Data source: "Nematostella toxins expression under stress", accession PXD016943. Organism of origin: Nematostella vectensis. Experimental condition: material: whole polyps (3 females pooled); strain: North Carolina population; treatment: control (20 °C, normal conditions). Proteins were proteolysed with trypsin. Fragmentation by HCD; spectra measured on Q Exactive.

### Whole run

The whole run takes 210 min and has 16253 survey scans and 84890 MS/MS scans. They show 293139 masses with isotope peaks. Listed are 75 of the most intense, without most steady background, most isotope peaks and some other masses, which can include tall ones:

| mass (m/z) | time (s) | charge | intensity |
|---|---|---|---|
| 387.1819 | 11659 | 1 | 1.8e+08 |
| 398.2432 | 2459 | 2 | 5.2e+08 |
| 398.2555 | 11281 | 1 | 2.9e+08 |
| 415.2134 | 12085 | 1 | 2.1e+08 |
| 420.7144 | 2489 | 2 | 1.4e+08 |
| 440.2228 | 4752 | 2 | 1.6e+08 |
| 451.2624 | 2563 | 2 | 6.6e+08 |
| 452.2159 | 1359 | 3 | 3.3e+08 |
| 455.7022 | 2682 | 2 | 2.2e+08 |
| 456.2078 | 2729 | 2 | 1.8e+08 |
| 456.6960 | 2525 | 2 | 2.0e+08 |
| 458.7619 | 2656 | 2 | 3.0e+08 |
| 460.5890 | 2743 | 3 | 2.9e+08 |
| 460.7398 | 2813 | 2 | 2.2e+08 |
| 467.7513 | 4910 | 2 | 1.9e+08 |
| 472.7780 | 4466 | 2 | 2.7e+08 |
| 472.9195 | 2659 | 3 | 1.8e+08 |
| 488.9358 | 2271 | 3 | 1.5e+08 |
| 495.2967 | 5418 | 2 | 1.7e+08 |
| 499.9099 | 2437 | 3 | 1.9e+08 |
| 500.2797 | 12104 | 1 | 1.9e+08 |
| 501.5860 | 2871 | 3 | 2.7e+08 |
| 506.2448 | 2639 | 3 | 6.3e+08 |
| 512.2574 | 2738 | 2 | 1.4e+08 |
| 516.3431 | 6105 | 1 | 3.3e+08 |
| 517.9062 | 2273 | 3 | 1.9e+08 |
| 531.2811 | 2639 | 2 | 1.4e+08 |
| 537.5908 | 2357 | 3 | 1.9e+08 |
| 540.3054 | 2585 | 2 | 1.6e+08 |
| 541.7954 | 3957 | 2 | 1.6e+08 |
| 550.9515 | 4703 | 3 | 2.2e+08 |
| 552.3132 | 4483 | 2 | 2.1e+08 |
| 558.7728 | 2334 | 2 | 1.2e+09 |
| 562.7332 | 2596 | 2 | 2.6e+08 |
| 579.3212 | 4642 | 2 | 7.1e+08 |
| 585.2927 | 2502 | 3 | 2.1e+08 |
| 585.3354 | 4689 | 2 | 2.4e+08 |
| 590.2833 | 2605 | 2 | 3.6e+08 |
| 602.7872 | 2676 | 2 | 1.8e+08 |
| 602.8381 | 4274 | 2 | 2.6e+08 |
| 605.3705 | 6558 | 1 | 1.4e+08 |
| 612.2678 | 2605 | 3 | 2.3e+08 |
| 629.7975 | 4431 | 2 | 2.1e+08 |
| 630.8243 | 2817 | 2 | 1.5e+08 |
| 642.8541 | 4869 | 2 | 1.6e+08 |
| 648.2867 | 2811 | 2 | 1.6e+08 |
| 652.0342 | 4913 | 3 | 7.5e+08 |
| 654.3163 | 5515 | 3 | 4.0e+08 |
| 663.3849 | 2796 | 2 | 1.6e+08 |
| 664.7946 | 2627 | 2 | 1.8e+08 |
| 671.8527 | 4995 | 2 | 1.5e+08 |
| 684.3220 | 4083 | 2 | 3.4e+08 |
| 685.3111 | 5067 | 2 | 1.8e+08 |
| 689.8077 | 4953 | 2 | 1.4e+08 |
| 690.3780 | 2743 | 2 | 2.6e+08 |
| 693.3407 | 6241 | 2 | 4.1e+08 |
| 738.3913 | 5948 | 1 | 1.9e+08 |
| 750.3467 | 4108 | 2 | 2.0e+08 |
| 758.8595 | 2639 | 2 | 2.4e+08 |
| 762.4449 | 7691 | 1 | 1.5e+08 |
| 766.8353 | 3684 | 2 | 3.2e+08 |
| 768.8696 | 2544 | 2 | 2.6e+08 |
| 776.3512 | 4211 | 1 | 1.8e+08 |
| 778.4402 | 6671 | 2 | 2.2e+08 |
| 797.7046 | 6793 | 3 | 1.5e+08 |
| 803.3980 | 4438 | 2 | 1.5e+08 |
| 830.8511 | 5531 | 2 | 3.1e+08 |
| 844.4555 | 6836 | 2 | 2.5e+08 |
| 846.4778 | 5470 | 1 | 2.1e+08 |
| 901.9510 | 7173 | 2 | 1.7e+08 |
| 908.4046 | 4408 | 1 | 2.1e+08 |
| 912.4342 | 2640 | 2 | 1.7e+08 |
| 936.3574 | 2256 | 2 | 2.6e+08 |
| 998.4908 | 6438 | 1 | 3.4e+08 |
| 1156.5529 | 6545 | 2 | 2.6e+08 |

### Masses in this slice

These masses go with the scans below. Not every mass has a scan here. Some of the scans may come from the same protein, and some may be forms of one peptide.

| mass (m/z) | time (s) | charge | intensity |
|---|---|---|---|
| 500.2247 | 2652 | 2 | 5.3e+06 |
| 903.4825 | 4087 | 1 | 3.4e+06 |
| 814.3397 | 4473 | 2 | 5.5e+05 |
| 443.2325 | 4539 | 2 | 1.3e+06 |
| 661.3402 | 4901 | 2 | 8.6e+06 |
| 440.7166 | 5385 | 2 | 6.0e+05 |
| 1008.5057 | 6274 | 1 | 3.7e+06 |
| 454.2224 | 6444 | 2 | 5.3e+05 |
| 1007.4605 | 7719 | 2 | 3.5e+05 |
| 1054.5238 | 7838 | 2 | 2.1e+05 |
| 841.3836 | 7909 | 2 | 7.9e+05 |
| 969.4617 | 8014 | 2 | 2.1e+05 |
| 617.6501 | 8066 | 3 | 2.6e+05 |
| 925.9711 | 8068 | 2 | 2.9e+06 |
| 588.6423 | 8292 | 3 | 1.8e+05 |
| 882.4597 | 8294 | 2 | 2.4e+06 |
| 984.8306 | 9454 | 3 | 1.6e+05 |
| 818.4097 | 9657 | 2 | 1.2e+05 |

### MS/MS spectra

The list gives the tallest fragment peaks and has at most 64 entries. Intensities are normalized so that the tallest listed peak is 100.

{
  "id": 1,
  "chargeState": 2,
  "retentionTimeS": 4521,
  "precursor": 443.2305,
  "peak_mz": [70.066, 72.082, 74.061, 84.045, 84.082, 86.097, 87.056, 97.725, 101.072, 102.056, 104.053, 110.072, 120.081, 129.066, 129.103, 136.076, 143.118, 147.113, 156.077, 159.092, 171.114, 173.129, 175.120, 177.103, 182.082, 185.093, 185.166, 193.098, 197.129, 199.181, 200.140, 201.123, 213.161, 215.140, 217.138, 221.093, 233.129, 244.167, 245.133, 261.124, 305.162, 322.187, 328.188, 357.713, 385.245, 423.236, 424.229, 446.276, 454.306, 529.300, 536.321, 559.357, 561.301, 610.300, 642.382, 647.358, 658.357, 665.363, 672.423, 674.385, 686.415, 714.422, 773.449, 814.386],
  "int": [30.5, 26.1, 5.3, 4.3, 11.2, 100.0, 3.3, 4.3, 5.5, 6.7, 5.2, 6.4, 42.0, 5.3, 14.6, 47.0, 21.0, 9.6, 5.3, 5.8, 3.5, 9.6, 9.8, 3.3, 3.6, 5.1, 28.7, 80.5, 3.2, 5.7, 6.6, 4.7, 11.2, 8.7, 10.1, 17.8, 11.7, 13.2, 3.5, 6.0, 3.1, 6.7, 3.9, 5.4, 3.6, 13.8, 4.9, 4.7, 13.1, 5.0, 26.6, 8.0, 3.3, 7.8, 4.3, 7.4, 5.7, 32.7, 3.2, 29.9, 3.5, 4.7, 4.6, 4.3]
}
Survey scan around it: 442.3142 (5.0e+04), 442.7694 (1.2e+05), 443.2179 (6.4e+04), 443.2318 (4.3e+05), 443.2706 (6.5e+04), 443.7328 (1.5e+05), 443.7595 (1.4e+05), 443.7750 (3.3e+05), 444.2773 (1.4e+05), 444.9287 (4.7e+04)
Peptide: GYELTFR
How sure: almost certain
Runners-up: none
Fragment ions: 74.061: immonium T | 84.045: immonium E-H2O | 86.097: immonium L/I | 102.056: immonium E | 120.081: immonium F | 136.076: immonium Y | 175.120: y1 | 193.098: a2 | 197.129: int(LT-H2O) | 215.140: int(LT) | 221.093: b2 | 305.162: y2-NH3 | 322.187: y2 | 423.236: y3 | 536.321: y4 | 647.358: y5-H2O | 665.363: y5

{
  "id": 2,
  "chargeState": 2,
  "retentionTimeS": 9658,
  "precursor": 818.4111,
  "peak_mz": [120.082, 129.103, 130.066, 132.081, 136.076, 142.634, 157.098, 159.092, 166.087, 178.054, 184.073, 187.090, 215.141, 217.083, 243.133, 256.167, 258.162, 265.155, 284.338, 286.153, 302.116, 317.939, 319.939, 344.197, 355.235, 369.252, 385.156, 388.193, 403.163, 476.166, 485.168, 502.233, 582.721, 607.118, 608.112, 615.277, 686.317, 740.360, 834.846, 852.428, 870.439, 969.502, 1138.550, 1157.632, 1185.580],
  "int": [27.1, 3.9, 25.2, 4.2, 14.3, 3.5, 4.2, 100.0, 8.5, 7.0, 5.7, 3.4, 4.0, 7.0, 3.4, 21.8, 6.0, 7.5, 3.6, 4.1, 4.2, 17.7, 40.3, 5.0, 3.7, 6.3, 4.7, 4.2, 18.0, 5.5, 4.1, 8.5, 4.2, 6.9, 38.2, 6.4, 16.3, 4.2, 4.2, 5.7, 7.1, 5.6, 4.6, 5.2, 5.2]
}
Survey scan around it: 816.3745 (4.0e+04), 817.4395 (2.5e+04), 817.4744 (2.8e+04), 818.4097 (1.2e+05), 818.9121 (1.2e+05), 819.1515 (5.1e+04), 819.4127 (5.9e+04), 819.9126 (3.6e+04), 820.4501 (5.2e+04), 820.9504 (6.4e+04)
Peptide: SGNQDLALAVTDWVF
How sure: almost certain
Runners-up: none
Fragment ions: 120.082: immonium F | 159.092: immonium W | 166.087: y1 | 256.167: int(ALA) | 265.155: y2 | 355.235: int(ALAV) | 369.252: int(LALA) | 385.156: int(TDW-H2O) | 403.163: int(TDW) | 485.168: b5-NH3 | 502.233: int(VTDW) | 615.277: b6 | 686.317: b7 | 852.428: b9-H2O | 870.439: b9 | 969.502: b10 | 1185.580: b12

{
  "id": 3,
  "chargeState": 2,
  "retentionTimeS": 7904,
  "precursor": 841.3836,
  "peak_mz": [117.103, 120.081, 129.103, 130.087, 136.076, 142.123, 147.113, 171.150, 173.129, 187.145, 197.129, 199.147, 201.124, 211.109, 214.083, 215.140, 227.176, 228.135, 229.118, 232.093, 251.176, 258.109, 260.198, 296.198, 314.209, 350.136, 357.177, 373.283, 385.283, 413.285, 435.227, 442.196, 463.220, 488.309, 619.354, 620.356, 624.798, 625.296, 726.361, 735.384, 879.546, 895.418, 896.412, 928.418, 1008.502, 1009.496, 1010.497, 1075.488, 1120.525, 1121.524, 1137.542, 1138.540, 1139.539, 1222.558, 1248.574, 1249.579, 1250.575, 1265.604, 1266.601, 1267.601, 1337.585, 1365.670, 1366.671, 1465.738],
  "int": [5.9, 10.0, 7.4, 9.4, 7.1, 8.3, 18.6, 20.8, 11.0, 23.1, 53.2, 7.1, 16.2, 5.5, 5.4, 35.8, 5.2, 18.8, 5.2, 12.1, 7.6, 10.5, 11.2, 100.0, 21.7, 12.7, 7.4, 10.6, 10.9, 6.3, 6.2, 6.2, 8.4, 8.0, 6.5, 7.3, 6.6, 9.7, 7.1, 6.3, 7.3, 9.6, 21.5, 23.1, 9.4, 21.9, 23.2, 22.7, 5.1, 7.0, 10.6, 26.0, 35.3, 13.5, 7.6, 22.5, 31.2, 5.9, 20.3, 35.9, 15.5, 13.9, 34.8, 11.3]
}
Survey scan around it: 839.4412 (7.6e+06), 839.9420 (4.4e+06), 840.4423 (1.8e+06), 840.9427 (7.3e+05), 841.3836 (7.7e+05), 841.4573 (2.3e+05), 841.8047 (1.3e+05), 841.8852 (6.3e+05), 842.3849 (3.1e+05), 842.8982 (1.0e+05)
Peptide: SGSLDFFSDEFFQR
How sure: highly likely
Runners-up: none
Fragment ions: 120.081: immonium F | 214.083: b3-H2O | 232.093: b3 | 442.196: b5-H2O | 726.361: y5 | 928.418: y7 | 1075.488: y8 | 1222.558: y9 | 1337.585: y10

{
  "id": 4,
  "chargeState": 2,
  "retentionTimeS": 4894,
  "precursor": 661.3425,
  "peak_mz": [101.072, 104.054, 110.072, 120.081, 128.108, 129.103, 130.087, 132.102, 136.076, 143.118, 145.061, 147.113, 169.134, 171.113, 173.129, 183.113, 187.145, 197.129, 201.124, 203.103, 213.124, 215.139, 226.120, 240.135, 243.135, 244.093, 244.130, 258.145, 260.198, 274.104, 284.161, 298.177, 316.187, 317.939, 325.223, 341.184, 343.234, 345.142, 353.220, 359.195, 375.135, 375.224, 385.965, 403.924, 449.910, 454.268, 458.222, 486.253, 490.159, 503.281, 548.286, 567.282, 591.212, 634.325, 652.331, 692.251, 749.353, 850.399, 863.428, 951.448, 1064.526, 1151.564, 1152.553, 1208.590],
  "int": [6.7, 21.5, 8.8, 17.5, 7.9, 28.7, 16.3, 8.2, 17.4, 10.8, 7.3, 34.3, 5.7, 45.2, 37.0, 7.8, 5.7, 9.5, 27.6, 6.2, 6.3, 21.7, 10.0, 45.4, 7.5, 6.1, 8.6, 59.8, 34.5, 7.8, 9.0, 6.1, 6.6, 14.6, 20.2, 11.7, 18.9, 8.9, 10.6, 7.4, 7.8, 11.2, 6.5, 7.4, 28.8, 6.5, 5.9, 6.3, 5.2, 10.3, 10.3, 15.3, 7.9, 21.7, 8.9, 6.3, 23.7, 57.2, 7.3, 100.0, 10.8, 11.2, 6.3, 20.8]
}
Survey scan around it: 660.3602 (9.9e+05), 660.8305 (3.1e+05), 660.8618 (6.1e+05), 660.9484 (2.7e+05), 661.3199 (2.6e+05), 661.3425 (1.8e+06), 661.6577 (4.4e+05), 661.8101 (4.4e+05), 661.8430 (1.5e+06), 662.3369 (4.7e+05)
Peptide: LGSLTTDMQDIK
How sure: almost certain
Runners-up: none
Fragment ions: 101.072: immonium Q | 104.054: immonium M | 129.103: y1-H2O | 130.087: y1-NH3 | 143.118: a2 | 145.061: int(GS) | 147.113: y1 | 171.113: b2 | 173.129: int(SL-CO) | 183.113: int(SL-H2O) | 187.145: int(LT-CO) | 197.129: int(LT-H2O) | 201.124: int(SL) | 203.103: int(TT) | 215.139: int(LT) | 240.135: b3-H2O | 244.093: int(QD) | 258.145: b3 | 260.198: y2 | 298.177: int(LTT-H2O) | 316.187: int(LTT) | 353.220: b4-H2O | 359.195: int(GSLT) | 375.135: int(DMQ) | 375.224: y3 | 454.268: b5-H2O | 486.253: y4-NH3 | 490.159: int(DMQD) | 503.281: y4 | 567.282: y10-H2O++ | 634.325: y5 | 652.331: parent-H2O++ | 749.353: y6 | 850.399: y7 | 951.448: y8 | 1064.526: y9 | 1151.564: y10 | 1208.590: y11

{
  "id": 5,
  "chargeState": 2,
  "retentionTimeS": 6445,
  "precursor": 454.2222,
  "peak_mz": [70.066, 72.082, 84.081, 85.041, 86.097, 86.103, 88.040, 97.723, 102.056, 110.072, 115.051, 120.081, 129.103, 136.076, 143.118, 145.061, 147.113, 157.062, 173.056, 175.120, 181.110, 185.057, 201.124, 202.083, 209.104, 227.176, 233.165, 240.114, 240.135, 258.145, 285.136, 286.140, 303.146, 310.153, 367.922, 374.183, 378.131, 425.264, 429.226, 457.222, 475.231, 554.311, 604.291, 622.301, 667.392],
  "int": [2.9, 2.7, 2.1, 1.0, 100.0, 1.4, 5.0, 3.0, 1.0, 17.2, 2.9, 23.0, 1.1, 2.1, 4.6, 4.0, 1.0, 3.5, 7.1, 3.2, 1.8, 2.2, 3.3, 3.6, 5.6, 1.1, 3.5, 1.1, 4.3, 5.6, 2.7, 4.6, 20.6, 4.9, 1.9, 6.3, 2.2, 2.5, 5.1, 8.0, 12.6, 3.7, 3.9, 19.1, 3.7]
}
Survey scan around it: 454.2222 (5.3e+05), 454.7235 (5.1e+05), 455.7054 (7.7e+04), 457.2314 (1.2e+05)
Peptide: DGLFTAHF
How sure: almost certain
Runners-up: none
Fragment ions: 86.097: immonium L/I | 88.040: a1 | 110.072: immonium H | 120.081: immonium F | 145.061: a2 | 173.056: b2 | 181.110: int(AH-CO) | 209.104: int(AH) | 258.145: a3 | 285.136: y2-H2O | 286.140: b3 | 303.146: y2 | 310.153: int(TAH) | 374.183: y3 | 457.222: y4-H2O | 475.231: y4 | 604.291: y5-H2O | 622.301: y5

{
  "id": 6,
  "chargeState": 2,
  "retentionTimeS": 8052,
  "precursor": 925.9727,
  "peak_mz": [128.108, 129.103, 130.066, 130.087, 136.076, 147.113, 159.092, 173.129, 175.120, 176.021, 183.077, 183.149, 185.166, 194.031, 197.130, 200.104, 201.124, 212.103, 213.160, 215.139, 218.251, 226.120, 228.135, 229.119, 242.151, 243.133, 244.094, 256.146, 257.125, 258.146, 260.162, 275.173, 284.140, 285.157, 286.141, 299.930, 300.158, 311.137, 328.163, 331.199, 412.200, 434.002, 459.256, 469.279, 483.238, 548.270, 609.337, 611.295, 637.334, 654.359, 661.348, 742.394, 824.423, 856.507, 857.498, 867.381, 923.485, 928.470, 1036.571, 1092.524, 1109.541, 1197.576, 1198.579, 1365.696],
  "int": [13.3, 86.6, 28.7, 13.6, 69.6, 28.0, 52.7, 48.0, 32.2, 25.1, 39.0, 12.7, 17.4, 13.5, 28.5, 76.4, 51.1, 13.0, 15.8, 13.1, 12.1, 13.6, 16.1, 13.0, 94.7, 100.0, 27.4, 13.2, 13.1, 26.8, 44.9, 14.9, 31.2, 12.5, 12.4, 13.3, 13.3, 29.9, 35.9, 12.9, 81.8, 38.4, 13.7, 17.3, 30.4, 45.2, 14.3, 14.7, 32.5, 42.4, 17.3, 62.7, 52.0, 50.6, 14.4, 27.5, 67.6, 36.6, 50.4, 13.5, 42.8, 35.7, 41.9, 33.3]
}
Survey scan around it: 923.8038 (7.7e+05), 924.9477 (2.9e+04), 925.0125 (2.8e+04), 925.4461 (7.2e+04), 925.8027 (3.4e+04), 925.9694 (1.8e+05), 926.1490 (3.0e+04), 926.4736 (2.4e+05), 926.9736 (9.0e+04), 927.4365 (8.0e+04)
Peptide: IVGGAAANPGDWPWQAQL
How sure: highly likely
Runners-up: none
Fragment ions: 159.092: immonium W | 185.166: a2 | 200.104: int(GAA) | 213.160: b2 | 242.151: y2-H2O | 243.133: y2-NH3 | 257.125: int(AAN) | 260.162: y2 | 285.157: int(VGGA) | 328.163: int(QAQ) | 331.199: y3 | 412.200: int(PWQ) | 459.256: y4 | 469.279: b6 | 483.238: int(PWQA) | 611.295: int(PWQAQ) | 637.334: b8-NH3 | 654.359: b8 | 742.394: y6 | 928.470: y7 | 1092.524: b12-NH3 | 1109.541: b12 | 1197.576: y10 | 1198.579: y10 iso1

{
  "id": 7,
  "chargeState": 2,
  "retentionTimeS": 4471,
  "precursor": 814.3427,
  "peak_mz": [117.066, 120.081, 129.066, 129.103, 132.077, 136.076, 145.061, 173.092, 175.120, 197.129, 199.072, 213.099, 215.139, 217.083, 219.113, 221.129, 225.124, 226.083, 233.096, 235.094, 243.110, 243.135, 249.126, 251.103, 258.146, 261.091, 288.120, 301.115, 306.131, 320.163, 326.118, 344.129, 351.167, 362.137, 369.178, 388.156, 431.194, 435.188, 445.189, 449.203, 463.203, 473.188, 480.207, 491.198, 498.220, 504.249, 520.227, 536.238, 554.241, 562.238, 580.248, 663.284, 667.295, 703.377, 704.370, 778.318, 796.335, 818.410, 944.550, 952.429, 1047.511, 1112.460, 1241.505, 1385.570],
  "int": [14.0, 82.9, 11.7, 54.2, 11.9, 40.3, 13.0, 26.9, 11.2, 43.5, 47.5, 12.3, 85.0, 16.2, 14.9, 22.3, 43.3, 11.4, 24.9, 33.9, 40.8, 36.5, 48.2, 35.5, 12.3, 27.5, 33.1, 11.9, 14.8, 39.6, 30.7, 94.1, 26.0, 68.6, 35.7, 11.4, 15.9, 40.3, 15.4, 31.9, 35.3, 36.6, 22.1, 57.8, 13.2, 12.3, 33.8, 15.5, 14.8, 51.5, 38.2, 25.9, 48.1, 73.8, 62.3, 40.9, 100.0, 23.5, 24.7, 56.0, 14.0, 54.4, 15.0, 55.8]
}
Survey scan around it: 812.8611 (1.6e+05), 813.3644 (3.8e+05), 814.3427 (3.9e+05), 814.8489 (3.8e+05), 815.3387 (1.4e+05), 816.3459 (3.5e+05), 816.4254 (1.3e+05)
Peptide: ELGSEC[Carbamidomethyl]GVEFDEEK
How sure: highly likely
Runners-up: none
Fragment ions: 120.081: immonium F | 129.103: y1-H2O | 215.139: a2 | 225.124: b2-H2O | 243.135: b2 | 258.146: y2-H2O | 369.178: b4-H2O | 498.220: b5-H2O | 520.227: y4 | 667.295: y5 | 796.335: y6 | 952.429: y8 | 1112.460: y9 | 1241.505: y10

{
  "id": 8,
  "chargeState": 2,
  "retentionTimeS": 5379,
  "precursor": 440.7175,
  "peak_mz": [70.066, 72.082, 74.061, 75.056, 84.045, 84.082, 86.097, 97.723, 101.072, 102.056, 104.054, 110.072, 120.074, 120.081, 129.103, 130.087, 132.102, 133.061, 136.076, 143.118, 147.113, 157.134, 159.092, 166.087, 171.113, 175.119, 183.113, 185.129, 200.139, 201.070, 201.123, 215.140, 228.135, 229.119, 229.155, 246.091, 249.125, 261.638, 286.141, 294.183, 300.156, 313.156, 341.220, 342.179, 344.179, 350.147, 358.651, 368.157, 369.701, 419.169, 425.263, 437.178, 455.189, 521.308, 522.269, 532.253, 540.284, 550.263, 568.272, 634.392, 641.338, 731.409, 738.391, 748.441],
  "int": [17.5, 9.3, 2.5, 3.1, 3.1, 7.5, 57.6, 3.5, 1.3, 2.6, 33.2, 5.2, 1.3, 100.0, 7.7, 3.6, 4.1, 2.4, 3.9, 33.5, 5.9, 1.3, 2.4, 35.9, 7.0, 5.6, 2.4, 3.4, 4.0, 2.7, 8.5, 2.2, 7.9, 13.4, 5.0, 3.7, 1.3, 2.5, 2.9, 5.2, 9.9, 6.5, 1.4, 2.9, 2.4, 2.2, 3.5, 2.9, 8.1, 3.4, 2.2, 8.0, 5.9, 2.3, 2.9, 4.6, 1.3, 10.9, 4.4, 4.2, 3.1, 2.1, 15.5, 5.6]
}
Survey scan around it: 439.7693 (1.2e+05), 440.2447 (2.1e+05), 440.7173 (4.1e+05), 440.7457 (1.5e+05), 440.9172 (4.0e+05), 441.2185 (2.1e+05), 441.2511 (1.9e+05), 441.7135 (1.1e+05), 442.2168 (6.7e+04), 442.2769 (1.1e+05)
Peptide: ETHSIFF
How sure: highly likely
Runners-up: none
Fragment ions: 74.061: immonium T | 84.045: immonium E-H2O | 86.097: immonium L/I | 102.056: a1 | 110.072: immonium H | 120.081: immonium F | 166.087: y1 | 183.113: int(SI-H2O) | 201.123: int(SI) | 313.156: y2 | 350.147: b3-H2O | 368.157: b3 | 437.178: b4-H2O | 455.189: b4 | 550.263: b5-H2O | 568.272: b5

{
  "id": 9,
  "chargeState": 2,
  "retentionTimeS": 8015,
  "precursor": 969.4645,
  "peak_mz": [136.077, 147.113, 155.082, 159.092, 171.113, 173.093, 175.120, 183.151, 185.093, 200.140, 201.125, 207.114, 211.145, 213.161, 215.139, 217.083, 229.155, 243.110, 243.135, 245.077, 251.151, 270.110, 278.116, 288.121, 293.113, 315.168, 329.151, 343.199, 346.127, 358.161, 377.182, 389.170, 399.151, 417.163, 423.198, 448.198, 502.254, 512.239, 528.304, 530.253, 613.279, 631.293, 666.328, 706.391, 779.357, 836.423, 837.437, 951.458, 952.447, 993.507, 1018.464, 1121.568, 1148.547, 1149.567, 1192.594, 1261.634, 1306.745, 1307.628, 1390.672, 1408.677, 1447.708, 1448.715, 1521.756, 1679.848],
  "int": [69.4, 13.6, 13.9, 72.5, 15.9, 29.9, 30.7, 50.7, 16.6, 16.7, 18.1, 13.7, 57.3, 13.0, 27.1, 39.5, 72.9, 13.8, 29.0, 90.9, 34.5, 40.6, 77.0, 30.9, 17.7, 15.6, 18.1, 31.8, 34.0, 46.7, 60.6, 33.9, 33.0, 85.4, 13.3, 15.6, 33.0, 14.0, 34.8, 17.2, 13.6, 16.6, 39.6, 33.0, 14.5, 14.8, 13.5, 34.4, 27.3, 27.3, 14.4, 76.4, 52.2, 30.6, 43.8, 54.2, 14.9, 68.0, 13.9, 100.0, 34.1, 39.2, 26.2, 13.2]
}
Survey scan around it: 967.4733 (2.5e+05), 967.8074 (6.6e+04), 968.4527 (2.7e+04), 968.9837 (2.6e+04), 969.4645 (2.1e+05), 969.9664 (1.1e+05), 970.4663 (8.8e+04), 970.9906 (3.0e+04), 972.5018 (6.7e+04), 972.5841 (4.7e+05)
Peptide: ATDELTDAGLDGLHLSFY
How sure: almost certain
Runners-up: none
Fragment ions: 136.077: immonium Y | 155.082: b2-H2O | 173.093: b2 | 270.110: b3-H2O | 288.121: b3 | 329.151: y2 | 346.127: int(TDE) | 358.161: int(DEL) | 389.170: a4 | 399.151: b4-H2O | 417.163: b4 | 423.198: int(DGLH) | 502.254: a5 | 512.239: b5-H2O | 530.253: b5 | 613.279: b6-H2O | 631.293: b6 | 666.328: y5 | 836.423: y7 | 951.458: y8 | 1121.568: y10 | 1192.594: y11 | 1307.628: y12 | 1390.672: y13-H2O | 1408.677: y13 | 1521.756: y14

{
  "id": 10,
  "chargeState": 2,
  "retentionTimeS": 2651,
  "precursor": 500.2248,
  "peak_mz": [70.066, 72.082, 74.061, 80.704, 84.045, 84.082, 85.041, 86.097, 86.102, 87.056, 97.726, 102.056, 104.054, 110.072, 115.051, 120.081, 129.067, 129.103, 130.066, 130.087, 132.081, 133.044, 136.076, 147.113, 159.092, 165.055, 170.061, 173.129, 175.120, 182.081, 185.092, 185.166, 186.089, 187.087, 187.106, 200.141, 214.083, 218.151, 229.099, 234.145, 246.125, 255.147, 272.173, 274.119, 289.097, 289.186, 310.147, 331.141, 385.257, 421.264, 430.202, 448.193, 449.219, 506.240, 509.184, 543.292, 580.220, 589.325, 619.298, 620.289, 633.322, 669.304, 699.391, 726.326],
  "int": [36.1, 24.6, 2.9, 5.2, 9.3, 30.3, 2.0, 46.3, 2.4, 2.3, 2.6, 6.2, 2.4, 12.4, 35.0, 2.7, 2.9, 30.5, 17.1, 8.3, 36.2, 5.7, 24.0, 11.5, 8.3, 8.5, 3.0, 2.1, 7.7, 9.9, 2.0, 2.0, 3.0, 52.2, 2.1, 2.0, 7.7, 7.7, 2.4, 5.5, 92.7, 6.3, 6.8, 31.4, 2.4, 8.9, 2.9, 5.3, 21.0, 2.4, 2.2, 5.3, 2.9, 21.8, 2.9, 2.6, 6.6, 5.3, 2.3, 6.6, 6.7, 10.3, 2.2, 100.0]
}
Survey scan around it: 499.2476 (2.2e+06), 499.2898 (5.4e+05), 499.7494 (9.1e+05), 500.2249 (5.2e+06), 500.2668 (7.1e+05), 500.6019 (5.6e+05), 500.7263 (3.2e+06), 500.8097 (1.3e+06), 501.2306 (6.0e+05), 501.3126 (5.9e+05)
Peptide: SWGYGC[Carbamidomethyl]AAK
How sure: almost certain
Runners-up: none
Fragment ions: 84.082: immonium K-NH3 | 129.103: y1-H2O | 130.087: y1-NH3 | 133.044: immonium C(cam) | 136.076: immonium Y | 147.113: y1 | 159.092: immonium W | 200.141: y2-H2O | 218.151: y2 | 246.125: a2 | 274.119: b2 | 289.097: int(GC[Carbamidomethyl]A) | 289.186: y3 | 331.141: b3 | 448.193: y8-NH3++ | 449.219: y4 | 506.240: y5 | 669.304: y6 | 726.326: y7

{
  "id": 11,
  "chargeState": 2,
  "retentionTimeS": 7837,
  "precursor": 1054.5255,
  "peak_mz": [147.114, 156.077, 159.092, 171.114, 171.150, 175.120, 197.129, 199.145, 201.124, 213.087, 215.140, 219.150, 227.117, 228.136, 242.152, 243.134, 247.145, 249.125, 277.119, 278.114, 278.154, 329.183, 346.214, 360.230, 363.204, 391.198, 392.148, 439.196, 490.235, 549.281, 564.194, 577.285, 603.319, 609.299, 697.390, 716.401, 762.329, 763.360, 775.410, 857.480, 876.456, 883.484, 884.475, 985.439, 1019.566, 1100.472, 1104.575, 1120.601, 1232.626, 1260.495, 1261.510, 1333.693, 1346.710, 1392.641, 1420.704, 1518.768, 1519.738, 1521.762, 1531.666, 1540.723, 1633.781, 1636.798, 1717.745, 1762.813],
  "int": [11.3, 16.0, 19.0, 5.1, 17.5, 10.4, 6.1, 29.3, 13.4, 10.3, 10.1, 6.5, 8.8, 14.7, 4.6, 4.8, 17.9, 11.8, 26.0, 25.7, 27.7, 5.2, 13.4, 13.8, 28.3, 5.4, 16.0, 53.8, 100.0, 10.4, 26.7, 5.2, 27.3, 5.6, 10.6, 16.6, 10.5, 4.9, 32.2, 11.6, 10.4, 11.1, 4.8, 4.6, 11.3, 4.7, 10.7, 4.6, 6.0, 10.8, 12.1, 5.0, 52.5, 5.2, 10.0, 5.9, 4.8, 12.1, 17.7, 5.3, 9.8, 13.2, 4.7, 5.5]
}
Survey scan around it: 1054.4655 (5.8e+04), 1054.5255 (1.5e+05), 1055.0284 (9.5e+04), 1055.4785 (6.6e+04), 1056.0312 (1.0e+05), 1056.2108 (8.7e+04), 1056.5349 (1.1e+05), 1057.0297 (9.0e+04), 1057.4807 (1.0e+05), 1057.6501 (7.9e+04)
Peptide: VVFEDGDPETGFVLLPDMK
How sure: almost certain
Runners-up: none
Fragment ions: 147.114: y1 | 171.150: a2 | 199.145: b2 | 278.154: y2 | 346.214: b3 | 360.230: int(FVL) | 392.148: int(FED) | 490.235: y4 | 603.319: y5 | 716.401: y6 | 762.329: b7 | 1019.566: y9 | 1120.601: y10 | 1232.626: y11-NH3 | 1346.710: y12 | 1392.641: b13 | 1518.768: y14 | 1633.781: y15 | 1762.813: y16

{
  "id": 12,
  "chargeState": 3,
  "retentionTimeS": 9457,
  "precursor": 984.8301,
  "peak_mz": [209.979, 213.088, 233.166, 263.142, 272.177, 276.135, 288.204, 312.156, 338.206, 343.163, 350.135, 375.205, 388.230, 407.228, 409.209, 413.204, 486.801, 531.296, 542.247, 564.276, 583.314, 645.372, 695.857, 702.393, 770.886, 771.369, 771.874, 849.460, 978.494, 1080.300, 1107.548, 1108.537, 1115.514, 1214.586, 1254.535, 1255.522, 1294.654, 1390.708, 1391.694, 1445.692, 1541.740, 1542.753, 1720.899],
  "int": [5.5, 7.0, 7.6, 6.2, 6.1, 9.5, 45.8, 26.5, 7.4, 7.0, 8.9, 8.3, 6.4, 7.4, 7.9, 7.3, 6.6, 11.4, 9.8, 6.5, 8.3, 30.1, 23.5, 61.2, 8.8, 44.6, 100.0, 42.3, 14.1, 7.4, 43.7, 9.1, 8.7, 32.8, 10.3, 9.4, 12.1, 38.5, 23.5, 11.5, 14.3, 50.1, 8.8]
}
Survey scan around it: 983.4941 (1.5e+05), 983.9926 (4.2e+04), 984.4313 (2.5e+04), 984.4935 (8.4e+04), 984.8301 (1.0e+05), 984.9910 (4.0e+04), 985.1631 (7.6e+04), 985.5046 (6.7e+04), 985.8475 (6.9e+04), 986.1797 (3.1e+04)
Peptide: YGEFLYDNLVIFSPSVEEFGGSLNVR as its M+1 isotope
How sure: highly likely
Runners-up: none
Fragment ions: 343.163: int(DNL) | 350.135: b3 | 388.230: y3 | 413.204: int(PSVE) | 542.247: int(PSVEE) | 645.372: y6 | 695.857: y13++ | 702.393: y7 | 849.460: y8 | 978.494: y9 | 1107.548: y10 | 1115.514: b9 | 1214.586: b10 | 1390.708: y13

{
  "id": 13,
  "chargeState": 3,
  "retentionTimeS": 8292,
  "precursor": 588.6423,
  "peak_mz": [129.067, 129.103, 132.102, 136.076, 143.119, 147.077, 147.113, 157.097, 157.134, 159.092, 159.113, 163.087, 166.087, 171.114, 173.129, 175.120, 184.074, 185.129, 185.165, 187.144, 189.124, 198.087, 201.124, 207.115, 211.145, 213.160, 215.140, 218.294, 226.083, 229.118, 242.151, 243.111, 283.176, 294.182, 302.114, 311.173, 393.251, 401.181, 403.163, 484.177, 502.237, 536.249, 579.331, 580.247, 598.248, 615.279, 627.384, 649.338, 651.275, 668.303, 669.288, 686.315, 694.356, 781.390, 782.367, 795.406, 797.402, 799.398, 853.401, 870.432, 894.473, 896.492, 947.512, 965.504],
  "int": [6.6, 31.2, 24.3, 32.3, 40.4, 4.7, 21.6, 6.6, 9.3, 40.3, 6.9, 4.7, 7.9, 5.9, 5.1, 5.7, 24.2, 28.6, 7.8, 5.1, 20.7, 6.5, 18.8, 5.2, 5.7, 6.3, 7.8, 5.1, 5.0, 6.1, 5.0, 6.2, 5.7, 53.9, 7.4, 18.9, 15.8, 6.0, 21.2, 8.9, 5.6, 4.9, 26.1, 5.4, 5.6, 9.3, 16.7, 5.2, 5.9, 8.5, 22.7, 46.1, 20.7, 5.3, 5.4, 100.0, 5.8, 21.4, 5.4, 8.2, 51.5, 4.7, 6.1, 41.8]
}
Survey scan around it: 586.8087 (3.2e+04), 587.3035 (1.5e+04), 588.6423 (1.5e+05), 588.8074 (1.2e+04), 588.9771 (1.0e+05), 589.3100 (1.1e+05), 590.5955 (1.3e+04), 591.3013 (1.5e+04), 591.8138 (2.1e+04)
Relative to scan 2, the neutral mass is about 128.10 Da heavier. Recurring here: that scan's b6, b7 and b9. Moved by the same mass: that scan's y1 to 294.182 (y2 here), y2 to 393.251 (y3 here).
Peptide: SGNQDLALAVTDWVFK
How sure: almost certain
Runners-up: none
Fragment ions: 129.103: y1-H2O | 143.119: int(AV-CO) | 147.113: y1 | 157.134: int(LA-CO) | 159.092: immonium W | 171.114: int(AV) | 173.129: int(VT-CO) | 185.129: int(LA) | 201.124: int(VT) | 229.118: int(DL) | 243.111: int(NQ) | 294.182: y2 | 302.114: int(DW) | 393.251: y3 | 401.181: int(DWV) | 403.163: int(TDW) | 484.177: b5-H2O | 579.331: y4 | 598.248: b6-NH3 | 615.279: b6 | 668.303: b7-H2O | 669.288: b7-NH3 | 686.315: b7 | 694.356: y5 | 781.390: b8-H2O | 782.367: b8-NH3 | 795.406: y6 | 799.398: b8 | 853.401: b9-NH3 | 870.432: b9 | 894.473: y7 | 965.504: y8

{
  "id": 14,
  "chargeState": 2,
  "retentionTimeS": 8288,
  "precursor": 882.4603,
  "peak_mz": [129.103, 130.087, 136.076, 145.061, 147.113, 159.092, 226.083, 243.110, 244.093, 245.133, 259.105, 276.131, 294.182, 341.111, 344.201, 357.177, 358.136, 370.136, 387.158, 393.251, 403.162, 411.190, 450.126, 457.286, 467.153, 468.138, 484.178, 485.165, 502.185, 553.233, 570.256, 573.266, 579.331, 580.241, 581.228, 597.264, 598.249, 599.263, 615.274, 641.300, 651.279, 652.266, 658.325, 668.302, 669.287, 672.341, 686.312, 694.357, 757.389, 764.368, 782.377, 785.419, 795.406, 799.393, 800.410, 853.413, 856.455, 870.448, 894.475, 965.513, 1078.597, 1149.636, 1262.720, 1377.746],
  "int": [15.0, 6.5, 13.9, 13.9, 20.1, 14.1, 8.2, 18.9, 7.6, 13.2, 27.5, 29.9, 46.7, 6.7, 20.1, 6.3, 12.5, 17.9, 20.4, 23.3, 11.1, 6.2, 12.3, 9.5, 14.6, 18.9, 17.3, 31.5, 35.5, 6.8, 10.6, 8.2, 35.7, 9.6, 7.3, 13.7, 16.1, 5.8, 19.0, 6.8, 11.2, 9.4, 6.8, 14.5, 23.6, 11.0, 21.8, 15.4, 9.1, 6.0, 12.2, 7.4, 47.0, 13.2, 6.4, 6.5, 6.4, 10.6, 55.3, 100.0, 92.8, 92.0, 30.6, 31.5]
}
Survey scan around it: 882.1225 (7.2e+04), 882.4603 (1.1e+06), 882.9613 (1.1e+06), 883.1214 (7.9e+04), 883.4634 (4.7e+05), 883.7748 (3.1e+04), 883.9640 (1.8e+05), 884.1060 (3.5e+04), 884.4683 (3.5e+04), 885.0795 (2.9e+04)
Same neutral mass as scan 13, at another charge and at about the same time. The peaks in common include that scan's y1, y2, y3, y4, y5, y6, y7 and y8.
Peptide: SGNQDLALAVTDWVFK
How sure: almost certain
Runners-up: none
Fragment ions: 129.103: y1-H2O | 130.087: y1-NH3 | 145.061: b2 | 147.113: y1 | 159.092: immonium W | 243.110: int(NQ) | 244.093: int(QD) | 259.105: b3 | 294.182: y2 | 357.177: int(QDL) | 358.136: int(NQD) | 370.136: b4-NH3 | 393.251: y3 | 403.162: int(TDW) | 484.178: b5-H2O | 485.165: b5-NH3 | 579.331: y4 | 597.264: b6-H2O | 598.249: b6-NH3 | 615.274: b6 | 668.302: b7-H2O | 669.287: b7-NH3 | 686.312: b7 | 694.357: y5 | 782.377: b8-NH3 | 795.406: y6 | 799.393: b8 | 853.413: b9-NH3 | 894.475: y7 | 965.513: y8 | 1078.597: y9 | 1149.636: y10 | 1262.720: y11 | 1377.746: y12

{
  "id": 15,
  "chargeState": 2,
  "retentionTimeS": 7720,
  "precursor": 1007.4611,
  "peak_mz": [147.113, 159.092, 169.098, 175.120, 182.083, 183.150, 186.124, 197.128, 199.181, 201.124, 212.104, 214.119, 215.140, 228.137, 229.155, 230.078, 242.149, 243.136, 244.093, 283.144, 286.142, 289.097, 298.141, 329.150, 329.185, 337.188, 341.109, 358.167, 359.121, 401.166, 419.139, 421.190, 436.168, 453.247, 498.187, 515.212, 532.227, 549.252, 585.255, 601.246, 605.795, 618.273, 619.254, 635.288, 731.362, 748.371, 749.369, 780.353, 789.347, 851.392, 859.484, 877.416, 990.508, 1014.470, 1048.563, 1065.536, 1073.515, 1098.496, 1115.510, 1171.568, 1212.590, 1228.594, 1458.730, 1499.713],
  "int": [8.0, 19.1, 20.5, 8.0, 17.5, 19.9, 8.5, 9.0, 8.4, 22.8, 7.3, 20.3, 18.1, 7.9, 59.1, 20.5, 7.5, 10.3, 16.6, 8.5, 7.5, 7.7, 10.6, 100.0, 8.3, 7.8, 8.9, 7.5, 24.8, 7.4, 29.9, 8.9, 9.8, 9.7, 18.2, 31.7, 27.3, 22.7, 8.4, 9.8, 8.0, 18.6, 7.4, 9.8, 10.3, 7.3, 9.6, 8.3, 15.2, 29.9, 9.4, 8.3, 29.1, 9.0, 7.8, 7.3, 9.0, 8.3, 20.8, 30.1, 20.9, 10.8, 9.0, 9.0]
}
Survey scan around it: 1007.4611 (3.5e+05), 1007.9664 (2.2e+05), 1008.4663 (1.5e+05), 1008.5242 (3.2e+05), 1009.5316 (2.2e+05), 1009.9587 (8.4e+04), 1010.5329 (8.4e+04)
Peptide: VGEDNPPAAYTIEDNVFY
How sure: almost certain
Runners-up: none
Fragment ions: 182.083: y1 | 286.142: b3 | 329.150: y2 | 337.188: int(PPAA) | 341.109: int(EDN-H2O) | 359.121: int(EDN) | 401.166: b4 | 498.187: b5-NH3 | 515.212: b5 | 780.353: b8 | 851.392: b9 | 1014.470: b10 | 1115.510: b11 | 1228.594: b12 | 1499.713: y13

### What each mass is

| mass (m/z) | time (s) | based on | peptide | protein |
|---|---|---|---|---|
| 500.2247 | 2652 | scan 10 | SWGYGC[Carbamidomethyl]AAK | Peptidase S1 domain-containing protein (A7S5M4) |
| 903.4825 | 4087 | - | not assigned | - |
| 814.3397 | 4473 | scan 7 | ELGSEC[Carbamidomethyl]GVEFDEEK | Dolichyl-diphosphooligosaccharide--protein glycosyltransferase 48 kDa subunit (A7S5W3) |
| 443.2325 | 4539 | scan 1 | GYELTFR | Dolichyl-diphosphooligosaccharide--protein glycosyltransferase 48 kDa subunit (A7S5W3) |
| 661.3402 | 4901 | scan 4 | LGSLTTDMQDIK | Peptidase S1 domain-containing protein (A7S5M4) |
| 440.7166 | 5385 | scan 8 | ETHSIFF | Dolichyl-diphosphooligosaccharide--protein glycosyltransferase 48 kDa subunit (A7S5W3) |
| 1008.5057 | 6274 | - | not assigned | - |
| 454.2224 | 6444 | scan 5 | DGLFTAHF | Dolichyl-diphosphooligosaccharide--protein glycosyltransferase 48 kDa subunit (A7S5W3) |
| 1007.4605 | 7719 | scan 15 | VGEDNPPAAYTIEDNVFY | Dolichyl-diphosphooligosaccharide--protein glycosyltransferase 48 kDa subunit (A7S5W3) |
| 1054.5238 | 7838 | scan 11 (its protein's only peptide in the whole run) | VVFEDGDPETGFVLLPDMK | m7GpppX diphosphatase (A7S614) (rests on one peptide) |
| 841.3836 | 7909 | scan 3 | SGSLDFFSDEFFQR | Dolichyl-diphosphooligosaccharide--protein glycosyltransferase 48 kDa subunit (A7S5W3) |
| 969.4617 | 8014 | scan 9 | ATDELTDAGLDGLHLSFY | Ras-related GTP-binding protein (A7SI02) |
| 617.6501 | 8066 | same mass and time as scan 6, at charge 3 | IVGGAAANPGDWPWQAQL | Peptidase S1 domain-containing protein (A7S5M4) |
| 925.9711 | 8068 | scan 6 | IVGGAAANPGDWPWQAQL | Peptidase S1 domain-containing protein (A7S5M4) |
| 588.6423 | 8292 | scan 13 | SGNQDLALAVTDWVFK | Dolichyl-diphosphooligosaccharide--protein glycosyltransferase 48 kDa subunit (A7S5W3) |
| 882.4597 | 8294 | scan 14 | SGNQDLALAVTDWVFK | Dolichyl-diphosphooligosaccharide--protein glycosyltransferase 48 kDa subunit (A7S5W3) |
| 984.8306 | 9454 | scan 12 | YGEFLYDNLVIFSPSVEEFGGSLNVR as its M+1 isotope | Dolichyl-diphosphooligosaccharide--protein glycosyltransferase 48 kDa subunit (A7S5W3) |
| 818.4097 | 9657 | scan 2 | SGNQDLALAVTDWVF | Dolichyl-diphosphooligosaccharide--protein glycosyltransferase 48 kDa subunit (A7S5W3) |

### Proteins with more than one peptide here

- Scans 1, 2, 3, 5, 7, 8, 12, 13, 14 and 15: 9 peptides of Dolichyl-diphosphooligosaccharide--protein glycosyltransferase 48 kDa subunit (NEMVEDRAFT_v1g186036, A7S5W3). These scans cover residues 41-47, 54-60, 72-97, 123-136, 241-254, 269-284, 299-316 and 356-363 of its 442 residues.
- Scans 4, 6 and 10: 3 peptides of Peptidase S1 domain-containing protein (NEMVEDRAFT_v1g105460, A7S5M4). These scans cover residues 13-30, 74-85 and 218-226 of its 249 residues.